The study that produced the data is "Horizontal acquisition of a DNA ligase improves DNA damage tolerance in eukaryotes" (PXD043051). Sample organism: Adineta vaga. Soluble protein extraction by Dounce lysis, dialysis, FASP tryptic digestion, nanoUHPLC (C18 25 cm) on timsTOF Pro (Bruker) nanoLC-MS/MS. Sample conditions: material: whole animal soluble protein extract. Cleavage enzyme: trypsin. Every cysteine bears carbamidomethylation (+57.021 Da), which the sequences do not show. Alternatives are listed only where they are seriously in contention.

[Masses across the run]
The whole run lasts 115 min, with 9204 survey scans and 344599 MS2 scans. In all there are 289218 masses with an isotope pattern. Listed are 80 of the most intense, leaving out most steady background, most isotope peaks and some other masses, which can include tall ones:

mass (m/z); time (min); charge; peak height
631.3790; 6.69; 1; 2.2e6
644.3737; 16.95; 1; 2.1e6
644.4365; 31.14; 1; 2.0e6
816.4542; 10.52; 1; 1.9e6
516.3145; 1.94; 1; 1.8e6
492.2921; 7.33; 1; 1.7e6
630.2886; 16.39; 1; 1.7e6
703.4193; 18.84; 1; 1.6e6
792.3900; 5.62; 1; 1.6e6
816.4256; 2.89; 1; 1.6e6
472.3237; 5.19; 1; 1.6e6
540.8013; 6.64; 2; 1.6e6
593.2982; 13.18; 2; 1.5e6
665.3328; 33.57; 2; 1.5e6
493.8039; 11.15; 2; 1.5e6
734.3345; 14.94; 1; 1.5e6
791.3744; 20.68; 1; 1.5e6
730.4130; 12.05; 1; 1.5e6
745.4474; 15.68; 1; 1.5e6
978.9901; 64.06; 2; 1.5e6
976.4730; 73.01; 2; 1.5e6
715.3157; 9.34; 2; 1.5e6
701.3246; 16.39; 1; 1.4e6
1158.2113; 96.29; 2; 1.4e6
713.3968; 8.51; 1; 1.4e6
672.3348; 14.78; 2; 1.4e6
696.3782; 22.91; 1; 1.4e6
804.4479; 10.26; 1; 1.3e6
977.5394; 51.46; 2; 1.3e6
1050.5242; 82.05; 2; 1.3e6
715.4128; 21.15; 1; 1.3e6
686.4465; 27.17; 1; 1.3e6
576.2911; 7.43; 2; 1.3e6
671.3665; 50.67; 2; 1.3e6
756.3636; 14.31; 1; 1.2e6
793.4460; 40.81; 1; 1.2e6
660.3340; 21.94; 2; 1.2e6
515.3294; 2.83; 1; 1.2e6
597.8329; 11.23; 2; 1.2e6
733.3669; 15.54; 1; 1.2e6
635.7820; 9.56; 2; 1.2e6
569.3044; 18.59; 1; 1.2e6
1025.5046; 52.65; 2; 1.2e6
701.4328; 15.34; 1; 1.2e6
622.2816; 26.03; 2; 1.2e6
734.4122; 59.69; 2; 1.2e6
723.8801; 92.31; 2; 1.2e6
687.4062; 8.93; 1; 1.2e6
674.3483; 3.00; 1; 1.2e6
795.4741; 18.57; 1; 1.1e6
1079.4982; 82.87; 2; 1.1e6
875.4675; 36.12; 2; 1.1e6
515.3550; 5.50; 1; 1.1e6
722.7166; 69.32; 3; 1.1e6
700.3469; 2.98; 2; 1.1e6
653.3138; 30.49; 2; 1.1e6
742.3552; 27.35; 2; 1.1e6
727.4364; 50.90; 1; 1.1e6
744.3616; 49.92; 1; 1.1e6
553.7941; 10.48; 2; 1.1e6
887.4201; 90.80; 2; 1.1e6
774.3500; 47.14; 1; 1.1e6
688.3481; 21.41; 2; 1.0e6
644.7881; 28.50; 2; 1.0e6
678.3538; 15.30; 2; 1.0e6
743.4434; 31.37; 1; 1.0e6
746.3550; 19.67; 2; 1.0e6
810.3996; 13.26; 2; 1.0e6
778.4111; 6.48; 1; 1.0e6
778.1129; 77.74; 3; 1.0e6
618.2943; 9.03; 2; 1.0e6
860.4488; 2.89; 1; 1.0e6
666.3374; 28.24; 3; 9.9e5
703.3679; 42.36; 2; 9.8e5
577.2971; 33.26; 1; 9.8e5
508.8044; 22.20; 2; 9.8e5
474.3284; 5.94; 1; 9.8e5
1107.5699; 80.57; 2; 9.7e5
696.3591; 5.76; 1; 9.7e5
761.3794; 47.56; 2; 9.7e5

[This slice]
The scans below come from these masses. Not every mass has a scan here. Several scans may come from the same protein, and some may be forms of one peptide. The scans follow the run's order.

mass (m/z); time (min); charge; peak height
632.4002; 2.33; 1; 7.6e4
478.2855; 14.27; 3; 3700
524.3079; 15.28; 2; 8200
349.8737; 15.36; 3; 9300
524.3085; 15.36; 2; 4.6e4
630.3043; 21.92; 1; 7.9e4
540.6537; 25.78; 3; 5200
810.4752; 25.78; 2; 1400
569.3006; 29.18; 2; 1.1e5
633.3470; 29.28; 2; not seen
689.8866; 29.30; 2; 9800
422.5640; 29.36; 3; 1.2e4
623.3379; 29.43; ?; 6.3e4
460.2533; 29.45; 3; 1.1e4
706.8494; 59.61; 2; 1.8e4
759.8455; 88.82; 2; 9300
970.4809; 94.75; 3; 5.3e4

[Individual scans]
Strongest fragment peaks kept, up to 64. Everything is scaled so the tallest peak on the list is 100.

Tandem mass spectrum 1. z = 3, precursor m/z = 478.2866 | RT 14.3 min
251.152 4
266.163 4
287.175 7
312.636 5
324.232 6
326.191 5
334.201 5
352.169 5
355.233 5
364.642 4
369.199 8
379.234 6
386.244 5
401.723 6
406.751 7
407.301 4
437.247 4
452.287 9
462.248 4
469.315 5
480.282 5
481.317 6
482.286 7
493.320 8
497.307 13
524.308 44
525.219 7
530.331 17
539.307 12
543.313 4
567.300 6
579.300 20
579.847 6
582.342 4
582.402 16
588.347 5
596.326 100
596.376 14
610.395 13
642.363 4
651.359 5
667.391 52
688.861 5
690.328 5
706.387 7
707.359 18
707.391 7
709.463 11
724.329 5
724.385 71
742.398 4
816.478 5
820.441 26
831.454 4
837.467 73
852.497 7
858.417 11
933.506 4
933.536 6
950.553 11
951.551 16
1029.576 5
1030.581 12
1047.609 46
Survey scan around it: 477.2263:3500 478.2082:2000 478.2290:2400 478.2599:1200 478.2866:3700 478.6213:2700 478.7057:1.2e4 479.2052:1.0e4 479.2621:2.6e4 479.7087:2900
Matches:
#1 VTGKPILQGGIHGR - 0.99
Protein: a variant or close relative of glutamate dehydrogenase [NAD(P)(+)] (EDS130_LOCUS8213, A0A813XEH8, Adineta ricciae)
Identified fragments: 369.199 y3 +HGR, 482.286 y4 +I, 539.307 y5 +G, 596.326 y6 +G, 724.385 y7 +Q, 837.467 y8 +L, 950.553 y9 +I, 1047.609 y10 +P, 524.308 y10++, 588.347 y11++ +K, 667.391 y13++ +TG, 386.244 b4, 596.376 b6 +PI, 709.463 b7 +L, 355.233 b7++, 951.551 b10 +QGG, 352.169 y3-NH3, 579.300 y6-NH3, 707.359 y7-NH3, 820.441 y8-NH3, 1030.581 y10-NH3, 579.847 y11-NH3++, 933.536 b10-H2O, 251.152 internal IH, 452.287 internal PILQ

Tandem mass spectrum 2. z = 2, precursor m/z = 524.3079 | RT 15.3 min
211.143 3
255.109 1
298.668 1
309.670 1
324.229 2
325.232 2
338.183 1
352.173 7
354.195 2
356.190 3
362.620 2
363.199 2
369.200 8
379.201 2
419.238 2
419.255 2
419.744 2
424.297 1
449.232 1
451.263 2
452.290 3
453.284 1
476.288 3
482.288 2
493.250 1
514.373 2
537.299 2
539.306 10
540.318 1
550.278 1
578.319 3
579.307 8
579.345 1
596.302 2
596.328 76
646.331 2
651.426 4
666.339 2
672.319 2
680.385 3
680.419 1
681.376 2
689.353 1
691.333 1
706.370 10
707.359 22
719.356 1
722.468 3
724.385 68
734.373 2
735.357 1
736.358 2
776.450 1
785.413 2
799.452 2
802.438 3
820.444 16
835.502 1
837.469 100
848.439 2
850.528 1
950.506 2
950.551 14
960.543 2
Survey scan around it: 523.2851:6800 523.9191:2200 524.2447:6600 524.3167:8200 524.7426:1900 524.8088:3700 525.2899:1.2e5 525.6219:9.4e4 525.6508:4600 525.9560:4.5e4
Compared with scan 1, the neutral mass is about 385.24 Da lighter. Recurring here: scan 1's y3, y4, y5, y6, y7, y8 and y9. Shifted by that mass: that scan's b6 to 211.143 (b2 here), b7 to 324.229 (b3 here).
Matches:
#1 PILQGGIHGR - 0.99
Protein: a variant or close relative of glutamate dehydrogenase [NAD(P)(+)] (EDS130_LOCUS8213, A0A813XEH8, Adineta ricciae)
Identified fragments: 369.200 y3 +HGR, 482.288 y4 +I, 539.306 y5 +G, 596.328 y6 +G, 298.668 y6++, 724.385 y7 +Q, 837.469 y8 +L, 419.238 y8++, 950.551 y9 +I, 211.143 b2 +PI, 324.229 b3 +L, 452.290 b4 +Q, 352.173 y3-NH3, 579.307 y6-NH3, 707.359 y7-NH3, 820.444 y8-NH3, 799.452 b8-NH3

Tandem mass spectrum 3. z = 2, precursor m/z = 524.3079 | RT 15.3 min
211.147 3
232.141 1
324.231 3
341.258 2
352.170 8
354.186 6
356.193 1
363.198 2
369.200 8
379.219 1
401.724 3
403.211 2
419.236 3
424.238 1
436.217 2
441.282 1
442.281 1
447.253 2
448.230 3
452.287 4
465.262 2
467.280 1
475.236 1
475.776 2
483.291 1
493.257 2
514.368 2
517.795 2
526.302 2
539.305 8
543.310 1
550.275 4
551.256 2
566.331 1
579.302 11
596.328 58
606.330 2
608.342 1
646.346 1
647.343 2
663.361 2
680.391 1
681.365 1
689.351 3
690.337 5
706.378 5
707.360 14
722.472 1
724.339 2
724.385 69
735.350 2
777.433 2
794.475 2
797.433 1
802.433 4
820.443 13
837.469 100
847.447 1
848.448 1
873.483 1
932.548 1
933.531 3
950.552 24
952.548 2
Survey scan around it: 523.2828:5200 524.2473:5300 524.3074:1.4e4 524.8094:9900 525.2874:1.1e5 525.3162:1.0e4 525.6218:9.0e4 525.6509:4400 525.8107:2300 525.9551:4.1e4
Same precursor as scan 2 and at about the same time. Recurring here: that scan's b4, y3, y5, y6, y7, y8, y8++ and y9.
Matches:
#1 PILQGGIHGR - 0.99
Protein: a variant or close relative of glutamate dehydrogenase [NAD(P)(+)] (EDS130_LOCUS8213, A0A813XEH8, Adineta ricciae)
Identified fragments: 232.141 y2 +GR, 369.200 y3 +H, 539.305 y5 +GI, 596.328 y6 +G, 724.385 y7 +Q, 837.469 y8 +L, 419.236 y8++, 950.552 y9 +I, 475.776 y9++, 211.147 b2 +PI, 324.231 b3 +L, 452.287 b4 +Q, 566.331 b6 +GG, 352.170 y3-NH3, 465.262 y4-NH3, 579.302 y6-NH3, 707.360 y7-NH3, 354.186 y7-NH3++, 820.443 y8-NH3, 933.531 y9-NH3, 356.193 internal LQGG

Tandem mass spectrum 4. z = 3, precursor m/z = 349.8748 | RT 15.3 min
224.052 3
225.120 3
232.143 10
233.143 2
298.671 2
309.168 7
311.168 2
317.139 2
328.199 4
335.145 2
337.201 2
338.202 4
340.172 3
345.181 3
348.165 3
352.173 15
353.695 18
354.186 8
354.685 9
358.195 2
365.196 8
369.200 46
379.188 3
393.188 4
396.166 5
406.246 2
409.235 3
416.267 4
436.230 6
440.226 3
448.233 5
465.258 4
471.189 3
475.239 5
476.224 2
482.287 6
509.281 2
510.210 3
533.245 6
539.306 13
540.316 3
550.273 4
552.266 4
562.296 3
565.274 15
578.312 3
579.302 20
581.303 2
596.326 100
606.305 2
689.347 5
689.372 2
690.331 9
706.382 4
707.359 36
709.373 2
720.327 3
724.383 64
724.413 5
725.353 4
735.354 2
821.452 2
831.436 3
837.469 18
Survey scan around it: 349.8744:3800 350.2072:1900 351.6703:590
The same neutral mass as scan 2, in a different charge state and at about the same time. Shared peaks include scan 2's y3, y4, y5, y6, y6++, y7 and y8.
Matches:
#1 PILQGGIHGR - 0.99
Protein: a variant or close relative of glutamate dehydrogenase [NAD(P)(+)] (EDS130_LOCUS8213, A0A813XEH8, Adineta ricciae)
Identified fragments: 232.143 y2 +GR, 369.200 y3 +H, 482.287 y4 +I, 539.306 y5 +G, 596.326 y6 +G, 298.671 y6++, 724.383 y7 +Q, 837.469 y8 +L, 352.173 y3-NH3, 465.258 y4-NH3, 579.302 y6-NH3, 707.359 y7-NH3, 354.186 y7-NH3++, 365.196 internal GGIH

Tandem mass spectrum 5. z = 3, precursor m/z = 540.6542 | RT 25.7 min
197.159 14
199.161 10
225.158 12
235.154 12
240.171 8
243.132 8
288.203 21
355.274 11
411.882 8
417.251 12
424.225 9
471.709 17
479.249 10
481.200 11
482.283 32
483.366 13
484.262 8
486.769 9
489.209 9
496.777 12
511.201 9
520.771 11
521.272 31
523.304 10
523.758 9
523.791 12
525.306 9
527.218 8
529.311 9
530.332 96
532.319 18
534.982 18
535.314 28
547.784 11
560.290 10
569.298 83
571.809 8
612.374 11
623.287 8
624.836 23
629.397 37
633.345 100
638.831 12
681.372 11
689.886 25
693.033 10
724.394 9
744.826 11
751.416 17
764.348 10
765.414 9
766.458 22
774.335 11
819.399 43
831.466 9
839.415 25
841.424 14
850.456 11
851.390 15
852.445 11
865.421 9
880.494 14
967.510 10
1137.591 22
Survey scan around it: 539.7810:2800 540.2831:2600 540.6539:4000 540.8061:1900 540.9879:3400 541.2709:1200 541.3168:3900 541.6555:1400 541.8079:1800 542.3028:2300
Matches:
#1 KIIKPCNHVLEIR - 0.99
Protein: a variant or close relative of glutamate dehydrogenase [NAD(P)(+)] (EDS130_LOCUS8213, A0A813XEH8, Adineta ricciae)
Identified fragments: 288.203 y2 +IR, 417.251 y3 +E, 530.332 y4 +L, 629.397 y5 +V, 766.458 y6 +H, 880.494 y7 +N, 520.771 y8++ +C, 1137.591 y9 +P, 569.298 y9++, 633.345 y10++ +K, 689.886 y11++ +I, 355.274 b3 +KII, 483.366 b4 +K, 612.374 y5-NH3, 560.290 y9-H2O++, 624.836 y10-NH3++, 681.372 y11-NH3++, 225.158 b2-NH3, 534.982 prec-NH3+++, 535.314 prec-NH3+++ iso1

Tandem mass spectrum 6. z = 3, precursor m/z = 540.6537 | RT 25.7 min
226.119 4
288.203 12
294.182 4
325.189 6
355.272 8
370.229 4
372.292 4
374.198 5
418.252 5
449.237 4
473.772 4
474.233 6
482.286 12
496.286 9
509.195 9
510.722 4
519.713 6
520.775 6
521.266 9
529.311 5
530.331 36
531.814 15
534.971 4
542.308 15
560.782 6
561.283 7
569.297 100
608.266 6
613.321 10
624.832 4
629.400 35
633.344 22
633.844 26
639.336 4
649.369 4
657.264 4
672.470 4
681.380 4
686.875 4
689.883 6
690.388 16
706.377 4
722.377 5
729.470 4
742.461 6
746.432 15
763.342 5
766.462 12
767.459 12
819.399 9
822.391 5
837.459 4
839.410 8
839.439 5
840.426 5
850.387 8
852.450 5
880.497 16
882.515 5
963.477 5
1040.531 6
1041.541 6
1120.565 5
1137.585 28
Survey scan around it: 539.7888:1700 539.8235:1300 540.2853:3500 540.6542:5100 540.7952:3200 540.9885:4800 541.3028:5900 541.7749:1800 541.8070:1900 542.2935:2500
The same precursor as scan 5 and at about the same time. The peaks in common include scan 5's y5, y6, y7, y8++, y9, y9++, y10++ and y11++.
Matches:
#1 KIIKPCNHVLEIR - 0.99
Protein: a variant or close relative of glutamate dehydrogenase [NAD(P)(+)] (EDS130_LOCUS8213, A0A813XEH8, Adineta ricciae)
Identified fragments: 288.203 y2 +IR, 530.331 y4 +LE, 629.400 y5 +V, 766.462 y6 +H, 880.497 y7 +N, 1040.531 y8 +C, 520.775 y8++, 1137.585 y9 +P, 569.297 y9++, 633.344 y10++ +K, 689.883 y11++ +I, 746.432 y12++ +I, 355.272 b3 +KII, 496.286 b8++, 1120.565 y9-NH3, 560.782 y9-NH3++, 624.832 y10-NH3++, 681.380 y11-NH3++, 837.459 b7-NH3, 534.971 prec-NH3+++, 509.195 internal PCNH, 608.266 internal PCNHV, 561.283 y9-NH3++ iso1, 633.844 y10++ iso1, 1041.541 y8 iso1

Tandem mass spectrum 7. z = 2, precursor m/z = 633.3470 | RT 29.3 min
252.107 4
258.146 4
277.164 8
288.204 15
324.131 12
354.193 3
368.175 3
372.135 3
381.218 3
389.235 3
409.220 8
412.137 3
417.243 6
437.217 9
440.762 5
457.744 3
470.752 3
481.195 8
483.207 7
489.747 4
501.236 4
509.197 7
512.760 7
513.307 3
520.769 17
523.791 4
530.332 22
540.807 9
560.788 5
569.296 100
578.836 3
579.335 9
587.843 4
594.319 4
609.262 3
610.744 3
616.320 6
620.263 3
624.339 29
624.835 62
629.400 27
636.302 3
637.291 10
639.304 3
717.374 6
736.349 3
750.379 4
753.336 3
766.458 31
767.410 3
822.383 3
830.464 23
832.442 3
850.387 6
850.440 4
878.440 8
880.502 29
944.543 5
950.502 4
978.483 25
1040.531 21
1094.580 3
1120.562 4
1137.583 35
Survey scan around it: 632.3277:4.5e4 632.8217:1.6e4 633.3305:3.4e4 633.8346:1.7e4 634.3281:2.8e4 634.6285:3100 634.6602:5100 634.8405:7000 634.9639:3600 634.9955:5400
Relative to scan 6, the neutral mass is about 354.26 Da lighter. Shared peaks include that scan's y4, y5, y6, y7, y8, y8++, y9 and y9++.
Matches:
#1 KPCNHVLEIR - 0.99
Protein: a variant or close relative of glutamate dehydrogenase [NAD(P)(+)] (EDS130_LOCUS8213, A0A813XEH8, Adineta ricciae)
Identified fragments: 288.204 y2 +IR, 417.243 y3 +E, 530.332 y4 +L, 629.400 y5 +V, 766.458 y6 +H, 880.502 y7 +N, 440.762 y7++, 1040.531 y8 +C, 520.769 y8++, 1137.583 y9 +P, 569.296 y9++, 637.291 b5, 736.349 b6 +V, 978.483 b8 +LE, 489.747 b8++, 513.307 y4-NH3, 1120.562 y9-NH3, 560.788 y9-NH3++, 368.175 b3-H2O, 483.207 b4-NH3, 620.263 b5-NH3, 624.339 prec-H2O++, 624.835 prec-NH3++, 252.107 internal NH, 372.135 internal PCN, 509.197 internal PCNH

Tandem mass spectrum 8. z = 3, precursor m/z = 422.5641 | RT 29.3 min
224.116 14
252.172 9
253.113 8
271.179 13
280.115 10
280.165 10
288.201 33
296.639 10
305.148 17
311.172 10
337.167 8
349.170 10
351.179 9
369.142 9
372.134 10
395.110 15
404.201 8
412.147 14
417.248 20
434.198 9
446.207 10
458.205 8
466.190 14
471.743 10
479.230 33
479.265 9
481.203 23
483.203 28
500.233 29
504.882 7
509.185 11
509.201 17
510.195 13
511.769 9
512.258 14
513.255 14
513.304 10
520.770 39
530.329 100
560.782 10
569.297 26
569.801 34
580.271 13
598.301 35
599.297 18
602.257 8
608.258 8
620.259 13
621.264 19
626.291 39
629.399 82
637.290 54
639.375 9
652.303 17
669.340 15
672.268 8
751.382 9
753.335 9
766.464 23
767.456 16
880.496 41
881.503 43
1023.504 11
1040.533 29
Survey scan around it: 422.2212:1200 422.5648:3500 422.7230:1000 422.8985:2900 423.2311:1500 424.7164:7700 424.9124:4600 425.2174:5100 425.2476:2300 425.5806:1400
The same neutral mass as scan 7, at another charge and at about the same time. The peaks in common include that scan's y3, y4, y5, y6, y7, y8, y8++ and y9++.
Matches:
#1 KPCNHVLEIR - 0.99
Protein: a variant or close relative of glutamate dehydrogenase [NAD(P)(+)] (EDS130_LOCUS8213, A0A813XEH8, Adineta ricciae)
Identified fragments: 288.201 y2 +IR, 417.248 y3 +E, 530.329 y4 +L, 629.399 y5 +V, 766.464 y6 +H, 880.496 y7 +N, 1040.533 y8 +C, 520.770 y8++, 569.297 y9++ +P, 500.233 b4, 637.290 b5 +H, 271.179 y2-NH3, 513.304 y4-NH3, 1023.504 y8-NH3, 511.769 y8-H2O++, 512.258 y8-NH3++, 560.782 y9-NH3++, 483.203 b4-NH3, 620.259 b5-NH3, 351.179 internal NHV, 372.134 internal PCN, 479.265 internal HVLE, 608.258 internal PCNHV, 569.801 y9++ iso1, 881.503 y7 iso1

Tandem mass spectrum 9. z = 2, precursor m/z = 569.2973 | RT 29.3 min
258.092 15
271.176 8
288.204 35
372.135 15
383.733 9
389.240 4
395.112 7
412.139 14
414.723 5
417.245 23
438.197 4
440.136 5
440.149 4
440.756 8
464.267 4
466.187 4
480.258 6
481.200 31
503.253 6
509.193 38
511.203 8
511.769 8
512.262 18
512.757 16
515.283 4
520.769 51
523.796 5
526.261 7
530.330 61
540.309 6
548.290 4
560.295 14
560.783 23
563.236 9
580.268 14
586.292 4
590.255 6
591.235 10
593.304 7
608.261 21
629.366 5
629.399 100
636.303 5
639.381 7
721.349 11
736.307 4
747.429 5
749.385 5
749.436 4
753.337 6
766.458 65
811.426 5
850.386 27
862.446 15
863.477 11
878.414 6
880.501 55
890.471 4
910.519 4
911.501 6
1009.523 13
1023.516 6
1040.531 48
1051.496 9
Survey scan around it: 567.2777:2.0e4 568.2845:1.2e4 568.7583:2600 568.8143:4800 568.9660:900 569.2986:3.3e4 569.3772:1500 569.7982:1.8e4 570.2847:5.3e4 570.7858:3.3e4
Against scan 8, this peptide measures about 128.09 Da lighter. The peaks in common include scan 8's y2, y3, y4, y5, y6, y7, y8 and y8++. Moved by the same mass: scan 8's b4 to 372.135 (b3 here), b5 to 509.193 (b4 here).
Matches:
#1 PCNHVLEIR - 0.99
Protein: a variant or close relative of glutamate dehydrogenase [NAD(P)(+)] (EDS130_LOCUS8213, A0A813XEH8, Adineta ricciae)
Identified fragments: 288.204 y2 +IR, 417.245 y3 +E, 530.330 y4 +L, 629.399 y5 +V, 766.458 y6 +H, 383.733 y6++, 880.501 y7 +N, 440.756 y7++, 1040.531 y8 +C, 520.769 y8++, 258.092 b2 +PC, 372.135 b3 +N, 509.193 b4 +H, 608.261 b5 +V, 721.349 b6 +L, 850.386 b7 +E, 271.176 y2-NH3, 749.436 y6-NH3, 863.477 y7-NH3, 511.769 y8-H2O++, 590.255 b5-H2O, 591.235 b5-NH3, 481.200 a4, 580.268 a5, 560.295 prec-H2O++, 560.783 prec-NH3++, 412.139 internal CNH

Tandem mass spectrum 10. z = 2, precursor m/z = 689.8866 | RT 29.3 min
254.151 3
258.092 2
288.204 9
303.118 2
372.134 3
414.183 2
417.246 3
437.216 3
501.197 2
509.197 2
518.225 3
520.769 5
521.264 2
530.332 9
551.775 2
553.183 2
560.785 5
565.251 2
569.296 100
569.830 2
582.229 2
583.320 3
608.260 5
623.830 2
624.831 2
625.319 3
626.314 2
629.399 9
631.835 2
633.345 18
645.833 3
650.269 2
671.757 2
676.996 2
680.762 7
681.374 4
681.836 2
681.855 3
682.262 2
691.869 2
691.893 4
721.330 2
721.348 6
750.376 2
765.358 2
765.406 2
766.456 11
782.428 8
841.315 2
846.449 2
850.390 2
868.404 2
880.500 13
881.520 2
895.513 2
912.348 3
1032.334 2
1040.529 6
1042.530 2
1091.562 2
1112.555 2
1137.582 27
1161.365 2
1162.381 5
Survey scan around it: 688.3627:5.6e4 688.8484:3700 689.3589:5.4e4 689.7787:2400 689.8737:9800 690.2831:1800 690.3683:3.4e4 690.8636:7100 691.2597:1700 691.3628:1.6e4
Compared with scan 7, this peptide measures about 113.08 Da heavier. Recurring here: scan 7's y4, y5, y6, y7, y8, y8++, y9 and y9++. Moved by the same mass: scan 7's b5 to 750.376 (b6 here), b8 to 1091.562 (b9 here).
Matches:
#1 IKPCNHVLEIR - 0.99
Protein: a variant or close relative of glutamate dehydrogenase [NAD(P)(+)] (EDS130_LOCUS8213, A0A813XEH8, Adineta ricciae)
Identified fragments: 288.204 y2 +IR, 417.246 y3 +E, 530.332 y4 +L, 629.399 y5 +V, 766.456 y6 +H, 880.500 y7 +N, 1040.529 y8 +C, 520.769 y8++, 1137.582 y9 +P, 569.296 y9++, 633.345 y10++ +K, 750.376 b6, 1091.562 b9 +VLE, 560.785 y9-NH3++, 624.831 y10-NH3++, 681.374 prec-NH3++, 258.092 internal PC, 372.134 internal PCN, 608.260 internal PCNHV, 721.348 internal PCNHVL

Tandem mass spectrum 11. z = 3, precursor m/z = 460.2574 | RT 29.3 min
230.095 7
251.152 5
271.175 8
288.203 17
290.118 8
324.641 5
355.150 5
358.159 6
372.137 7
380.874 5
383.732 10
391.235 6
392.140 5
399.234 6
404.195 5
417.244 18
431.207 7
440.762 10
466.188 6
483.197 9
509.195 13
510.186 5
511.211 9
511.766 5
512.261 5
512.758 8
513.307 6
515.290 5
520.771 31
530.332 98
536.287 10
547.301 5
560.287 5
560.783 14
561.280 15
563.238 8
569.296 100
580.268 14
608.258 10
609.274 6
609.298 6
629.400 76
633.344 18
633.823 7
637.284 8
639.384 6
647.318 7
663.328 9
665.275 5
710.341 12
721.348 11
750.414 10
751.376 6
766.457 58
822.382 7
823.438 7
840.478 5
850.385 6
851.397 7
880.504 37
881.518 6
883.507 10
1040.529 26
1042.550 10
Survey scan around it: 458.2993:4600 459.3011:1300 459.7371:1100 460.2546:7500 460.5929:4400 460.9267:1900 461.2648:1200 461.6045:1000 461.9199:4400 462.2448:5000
Same neutral mass as scan 10, in a different charge state and at about the same time. Recurring here: that scan's y4, y5, y6, y7, y8, y8++, y9++ and y10++.
Matches:
#1 IKPCNHVLEIR - 0.99
Protein: a variant or close relative of glutamate dehydrogenase [NAD(P)(+)] (EDS130_LOCUS8213, A0A813XEH8, Adineta ricciae)
Identified fragments: 288.203 y2 +IR, 417.244 y3 +E, 530.332 y4 +L, 629.400 y5 +V, 766.457 y6 +H, 383.732 y6++, 880.504 y7 +N, 1040.529 y8 +C, 520.771 y8++, 569.296 y9++ +P, 633.344 y10++ +K, 271.175 y2-NH3, 399.234 y3-H2O, 513.307 y4-NH3, 511.766 y8-H2O++, 512.261 y8-NH3++, 560.287 y9-H2O++, 560.783 y9-NH3++, 372.137 internal PCN, 509.195 internal PCNH, 511.211 internal CNHV, 608.258 internal PCNHV, 721.348 internal PCNHVL, 561.280 y9-NH3++ iso1

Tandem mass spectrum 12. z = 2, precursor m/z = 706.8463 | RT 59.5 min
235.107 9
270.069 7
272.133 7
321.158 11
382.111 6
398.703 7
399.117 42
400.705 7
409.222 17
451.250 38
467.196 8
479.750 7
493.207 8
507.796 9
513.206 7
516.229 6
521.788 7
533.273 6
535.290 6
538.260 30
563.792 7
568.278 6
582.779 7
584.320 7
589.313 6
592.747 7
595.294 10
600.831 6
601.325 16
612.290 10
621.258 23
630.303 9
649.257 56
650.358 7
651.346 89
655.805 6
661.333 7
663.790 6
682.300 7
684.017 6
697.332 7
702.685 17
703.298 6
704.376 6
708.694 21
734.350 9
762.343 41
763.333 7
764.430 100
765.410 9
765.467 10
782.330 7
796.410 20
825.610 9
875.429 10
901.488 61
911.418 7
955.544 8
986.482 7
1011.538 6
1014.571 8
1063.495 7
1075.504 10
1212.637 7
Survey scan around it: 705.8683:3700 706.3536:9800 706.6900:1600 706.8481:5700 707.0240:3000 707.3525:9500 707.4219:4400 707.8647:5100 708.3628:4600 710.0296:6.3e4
Matches:
#1 DN[-17.0265]GELHIIEAYR - 0.70
Protein: a variant or close relative of glutamate dehydrogenase [NAD(P)(+)] (EDS130_LOCUS8213, A0A813XEH8, Adineta ricciae), if the peptide is right
Identified fragments: 409.222 y3 +AYR, 538.260 y4 +E, 651.346 y5 +I, 764.430 y6 +I, 901.488 y7 +H, 451.250 y7++, 1014.571 y8 +L, 507.796 y8++, 600.831 y10++ +GE, 270.069 b3 +DN[-17.0265]G, 399.117 b4 +E, 649.257 b6 +LH, 762.343 b7 +I, 875.429 b8 +I, 1075.504 b10 +EA, 321.158 y2-NH3, 563.792 y9-NH3++, 621.258 a6, 734.350 a7, 235.107 internal AY

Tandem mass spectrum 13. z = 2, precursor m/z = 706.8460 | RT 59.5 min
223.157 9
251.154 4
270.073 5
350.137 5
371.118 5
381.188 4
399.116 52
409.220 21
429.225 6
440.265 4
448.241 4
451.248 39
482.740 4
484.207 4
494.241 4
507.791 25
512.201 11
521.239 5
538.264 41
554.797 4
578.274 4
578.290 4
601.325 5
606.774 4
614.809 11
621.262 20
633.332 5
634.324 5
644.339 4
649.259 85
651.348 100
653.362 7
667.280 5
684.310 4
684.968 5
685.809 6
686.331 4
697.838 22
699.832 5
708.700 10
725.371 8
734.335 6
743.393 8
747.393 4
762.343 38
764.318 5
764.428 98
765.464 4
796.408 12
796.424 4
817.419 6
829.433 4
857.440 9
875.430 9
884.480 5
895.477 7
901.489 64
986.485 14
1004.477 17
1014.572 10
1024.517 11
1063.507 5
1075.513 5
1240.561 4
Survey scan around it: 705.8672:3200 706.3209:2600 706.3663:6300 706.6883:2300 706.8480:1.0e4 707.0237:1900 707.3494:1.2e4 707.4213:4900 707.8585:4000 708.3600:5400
Matches:
#1 DN[-17.0265]GELHIIEAYR - 0.70
Protein: a variant or close relative of glutamate dehydrogenase [NAD(P)(+)] (EDS130_LOCUS8213, A0A813XEH8, Adineta ricciae), if the peptide is right
Identified fragments: 409.220 y3 +AYR, 538.264 y4 +E, 651.348 y5 +I, 764.428 y6 +I, 901.489 y7 +H, 451.248 y7++, 1014.572 y8 +L, 507.791 y8++, 270.073 b3 +DN[-17.0265]G, 399.116 b4 +E, 512.201 b5 +L, 649.259 b6 +H, 762.343 b7 +I, 875.430 b8 +I, 1004.477 b9 +E, 1075.513 b10 +A, 521.239 y4-NH3, 633.332 y5-H2O, 634.324 y5-NH3, 371.118 a4, 484.207 a5, 621.262 a6, 697.838 prec-H2O++

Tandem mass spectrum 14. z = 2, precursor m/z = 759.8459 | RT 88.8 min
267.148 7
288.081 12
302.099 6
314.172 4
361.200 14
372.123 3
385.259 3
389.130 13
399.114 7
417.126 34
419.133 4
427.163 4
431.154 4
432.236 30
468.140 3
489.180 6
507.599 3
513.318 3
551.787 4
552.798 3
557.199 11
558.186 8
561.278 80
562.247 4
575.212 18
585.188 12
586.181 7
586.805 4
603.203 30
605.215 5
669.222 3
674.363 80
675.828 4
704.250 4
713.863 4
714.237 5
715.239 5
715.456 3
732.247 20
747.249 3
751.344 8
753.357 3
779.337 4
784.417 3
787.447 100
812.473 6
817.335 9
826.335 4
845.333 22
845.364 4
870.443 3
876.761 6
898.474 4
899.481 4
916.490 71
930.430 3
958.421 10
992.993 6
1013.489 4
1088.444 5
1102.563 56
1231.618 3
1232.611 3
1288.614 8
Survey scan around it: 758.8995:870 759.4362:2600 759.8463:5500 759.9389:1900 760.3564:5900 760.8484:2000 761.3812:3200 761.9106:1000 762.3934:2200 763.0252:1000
Matches:
#1 DN[+0.9840]GEWELIEAWR - 0.98
Protein: a variant or close relative of glutamate dehydrogenase [NAD(P)(+)] (EDS130_LOCUS8213, A0A813XEH8, Adineta ricciae)
Identified fragments: 361.200 y2 +WR, 432.236 y3 +A, 561.278 y4 +E, 674.363 y5 +I, 787.447 y6 +L, 916.490 y7 +E, 1102.563 y8 +W, 551.787 y8++, 1231.618 y9 +E, 288.081 b3 +DN[+0.9840]G, 417.126 b4 +E, 603.203 b5 +W, 732.247 b6 +E, 845.333 b7 +L, 958.421 b8 +I, 898.474 y7-H2O, 399.114 b4-H2O, 585.188 b5-H2O, 586.181 b5-NH3, 714.237 b6-H2O, 389.130 a4, 575.212 a5, 704.250 a6, 817.335 a7, 751.344 prec-NH3++, 302.099 internal N[+0.9840]GE, 314.172 internal IEA, 899.481 y7-H2O iso1, 1232.611 y9 iso1

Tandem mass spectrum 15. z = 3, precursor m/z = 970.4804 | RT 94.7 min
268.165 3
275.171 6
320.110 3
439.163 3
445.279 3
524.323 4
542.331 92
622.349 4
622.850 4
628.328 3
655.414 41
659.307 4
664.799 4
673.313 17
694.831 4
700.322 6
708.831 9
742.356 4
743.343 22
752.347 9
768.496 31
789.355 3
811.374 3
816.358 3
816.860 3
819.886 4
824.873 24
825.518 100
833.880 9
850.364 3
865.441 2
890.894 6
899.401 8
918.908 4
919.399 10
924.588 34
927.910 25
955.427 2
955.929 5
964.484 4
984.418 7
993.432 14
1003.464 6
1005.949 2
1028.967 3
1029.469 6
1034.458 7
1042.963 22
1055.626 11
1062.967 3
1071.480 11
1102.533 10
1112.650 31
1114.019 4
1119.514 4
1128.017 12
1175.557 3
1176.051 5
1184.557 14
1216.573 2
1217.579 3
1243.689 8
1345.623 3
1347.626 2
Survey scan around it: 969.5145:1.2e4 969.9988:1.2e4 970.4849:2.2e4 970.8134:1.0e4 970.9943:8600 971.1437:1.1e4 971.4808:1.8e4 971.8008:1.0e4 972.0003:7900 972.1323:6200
Matches:
#1 GLYHGVDNFVNEASFM[+15.9949]GMVGLLPGLAGK - 0.99
Protein: a variant or close relative of glutamate dehydrogenase [NAD(P)(+)] (EDS130_LOCUS8213, A0A813XEH8, Adineta ricciae)
Identified fragments: 275.171 y3 +AGK, 445.279 y5 +GL, 542.331 y6 +P, 655.414 y7 +L, 768.496 y8 +L, 825.518 y9 +G, 924.588 y10 +V, 1055.626 y11 +M, 1112.650 y12 +G, 742.356 b7, 1003.464 b9 +NF, 1102.533 b10 +V, 1216.573 b11 +N, 1345.623 b12 +E, 673.313 b12++, 708.831 b13++ +A, 752.347 b14++ +S, 899.401 b16++ +FM[+15.9949], 927.910 b17++ +G, 993.432 b18++ +M, 1042.963 b19++ +V, 1071.480 b20++ +G, 1128.017 b21++ +L, 1184.557 b22++ +L, 664.799 b12-NH3++, 700.322 b13-NH3++, 743.343 b14-H2O++, 890.894 b16-NH3++, 918.908 b17-H2O++, 919.399 b17-NH3++, 984.418 b18-H2O++, 1034.458 b19-NH3++, 1062.967 b20-NH3++, 1119.514 b21-NH3++, 1175.557 b22-H2O++, 1176.051 b22-NH3++, 964.484 prec-H2O+++, 268.165 internal LPG, 439.163 internal SFM[+15.9949]G, 1217.579 b11 iso1

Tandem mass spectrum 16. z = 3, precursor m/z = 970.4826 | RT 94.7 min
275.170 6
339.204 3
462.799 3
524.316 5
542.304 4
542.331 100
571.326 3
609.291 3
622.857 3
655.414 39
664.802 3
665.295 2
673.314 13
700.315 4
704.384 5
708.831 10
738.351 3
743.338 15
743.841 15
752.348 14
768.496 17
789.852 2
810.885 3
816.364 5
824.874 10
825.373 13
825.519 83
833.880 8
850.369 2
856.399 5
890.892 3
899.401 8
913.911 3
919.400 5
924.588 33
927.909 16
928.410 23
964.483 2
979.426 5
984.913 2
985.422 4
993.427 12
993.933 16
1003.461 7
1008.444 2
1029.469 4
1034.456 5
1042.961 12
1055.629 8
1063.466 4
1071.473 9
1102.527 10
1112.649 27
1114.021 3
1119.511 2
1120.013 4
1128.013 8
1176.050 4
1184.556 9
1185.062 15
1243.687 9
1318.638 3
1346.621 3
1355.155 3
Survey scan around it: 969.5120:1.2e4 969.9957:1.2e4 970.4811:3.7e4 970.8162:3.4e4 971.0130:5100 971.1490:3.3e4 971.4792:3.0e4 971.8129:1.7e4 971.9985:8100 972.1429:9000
Same precursor as scan 15 and at about the same time. Recurring here: that scan's y3, y6, y7, y8, y9, y10, y11 and y12.
Matches:
#1 GLYHGVDNFVNEASFM[+15.9949]GMVGLLPGLAGK - 0.99
Protein: a variant or close relative of glutamate dehydrogenase [NAD(P)(+)] (EDS130_LOCUS8213, A0A813XEH8, Adineta ricciae)
Identified fragments: 275.170 y3 +AGK, 542.331 y6 +PGL, 655.414 y7 +L, 768.496 y8 +L, 825.519 y9 +G, 924.588 y10 +V, 462.799 y10++, 1055.629 y11 +M, 1112.649 y12 +G, 856.399 b8, 1003.461 b9 +F, 1102.527 b10 +V, 673.314 b12++ +NE, 708.831 b13++ +A, 752.348 b14++ +S, 899.401 b16++ +FM[+15.9949], 927.909 b17++ +G, 993.427 b18++ +M, 1042.961 b19++ +V, 1071.473 b20++ +G, 1128.013 b21++ +L, 1184.556 b22++ +L, 664.802 b12-NH3++, 700.315 b13-NH3++, 743.338 b14-H2O++, 743.841 b14-NH3++, 890.892 b16-NH3++, 919.400 b17-NH3++, 984.913 b18-NH3++, 1034.456 b19-NH3++, 1119.511 b21-NH3++, 1176.050 b22-NH3++, 964.483 prec-H2O+++, 339.204 internal PGLA, 928.410 b17++ iso1, 985.422 b18-NH3++ iso1, 993.933 b18++ iso1, 1120.013 b21-NH3++ iso1, 1185.062 b22++ iso1

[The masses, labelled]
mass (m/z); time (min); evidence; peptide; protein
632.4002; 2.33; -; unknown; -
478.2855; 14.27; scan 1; VTGKPILQGGIHGR; a variant or close relative of glutamate dehydrogenase [NAD(P)(+)] (A0A813XEH8)
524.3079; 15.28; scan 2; PILQGGIHGR; a variant or close relative of glutamate dehydrogenase [NAD(P)(+)] (A0A813XEH8)
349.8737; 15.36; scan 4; PILQGGIHGR; a variant or close relative of glutamate dehydrogenase [NAD(P)(+)] (A0A813XEH8)
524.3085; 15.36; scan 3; PILQGGIHGR; a variant or close relative of glutamate dehydrogenase [NAD(P)(+)] (A0A813XEH8)
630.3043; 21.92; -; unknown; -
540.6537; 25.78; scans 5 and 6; KIIKPCNHVLEIR; a variant or close relative of glutamate dehydrogenase [NAD(P)(+)] (A0A813XEH8)
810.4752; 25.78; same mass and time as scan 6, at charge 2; KIIKPCNHVLEIR; a variant or close relative of glutamate dehydrogenase [NAD(P)(+)] (A0A813XEH8)
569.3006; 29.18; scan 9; PCNHVLEIR; a variant or close relative of glutamate dehydrogenase [NAD(P)(+)] (A0A813XEH8)
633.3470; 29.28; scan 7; KPCNHVLEIR; a variant or close relative of glutamate dehydrogenase [NAD(P)(+)] (A0A813XEH8)
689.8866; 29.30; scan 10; IKPCNHVLEIR; a variant or close relative of glutamate dehydrogenase [NAD(P)(+)] (A0A813XEH8)
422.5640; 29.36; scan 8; KPCNHVLEIR; a variant or close relative of glutamate dehydrogenase [NAD(P)(+)] (A0A813XEH8)
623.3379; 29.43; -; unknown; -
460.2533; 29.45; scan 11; IKPCNHVLEIR; a variant or close relative of glutamate dehydrogenase [NAD(P)(+)] (A0A813XEH8)
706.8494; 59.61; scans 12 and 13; DN[-17.0265]GELHIIEAYR (uncertain); a variant or close relative of glutamate dehydrogenase [NAD(P)(+)] (A0A813XEH8), if the peptide is right
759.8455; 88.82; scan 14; DN[+0.9840]GEWELIEAWR; a variant or close relative of glutamate dehydrogenase [NAD(P)(+)] (A0A813XEH8)
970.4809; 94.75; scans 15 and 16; GLYHGVDNFVNEASFM[+15.9949]GMVGLLPGLAGK; a variant or close relative of glutamate dehydrogenase [NAD(P)(+)] (A0A813XEH8)

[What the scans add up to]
- Scans 1, 2, 3, 4, 5, 6, 7, 8, 9, 10, 11, 14, 15 and 16: 8 peptides of glutamate dehydrogenase [NAD(P)(+)] (EDS130_LOCUS8213, A0A813XEH8, Adineta ricciae) or of its close relatives. Scans 12 and 13 may belong here too.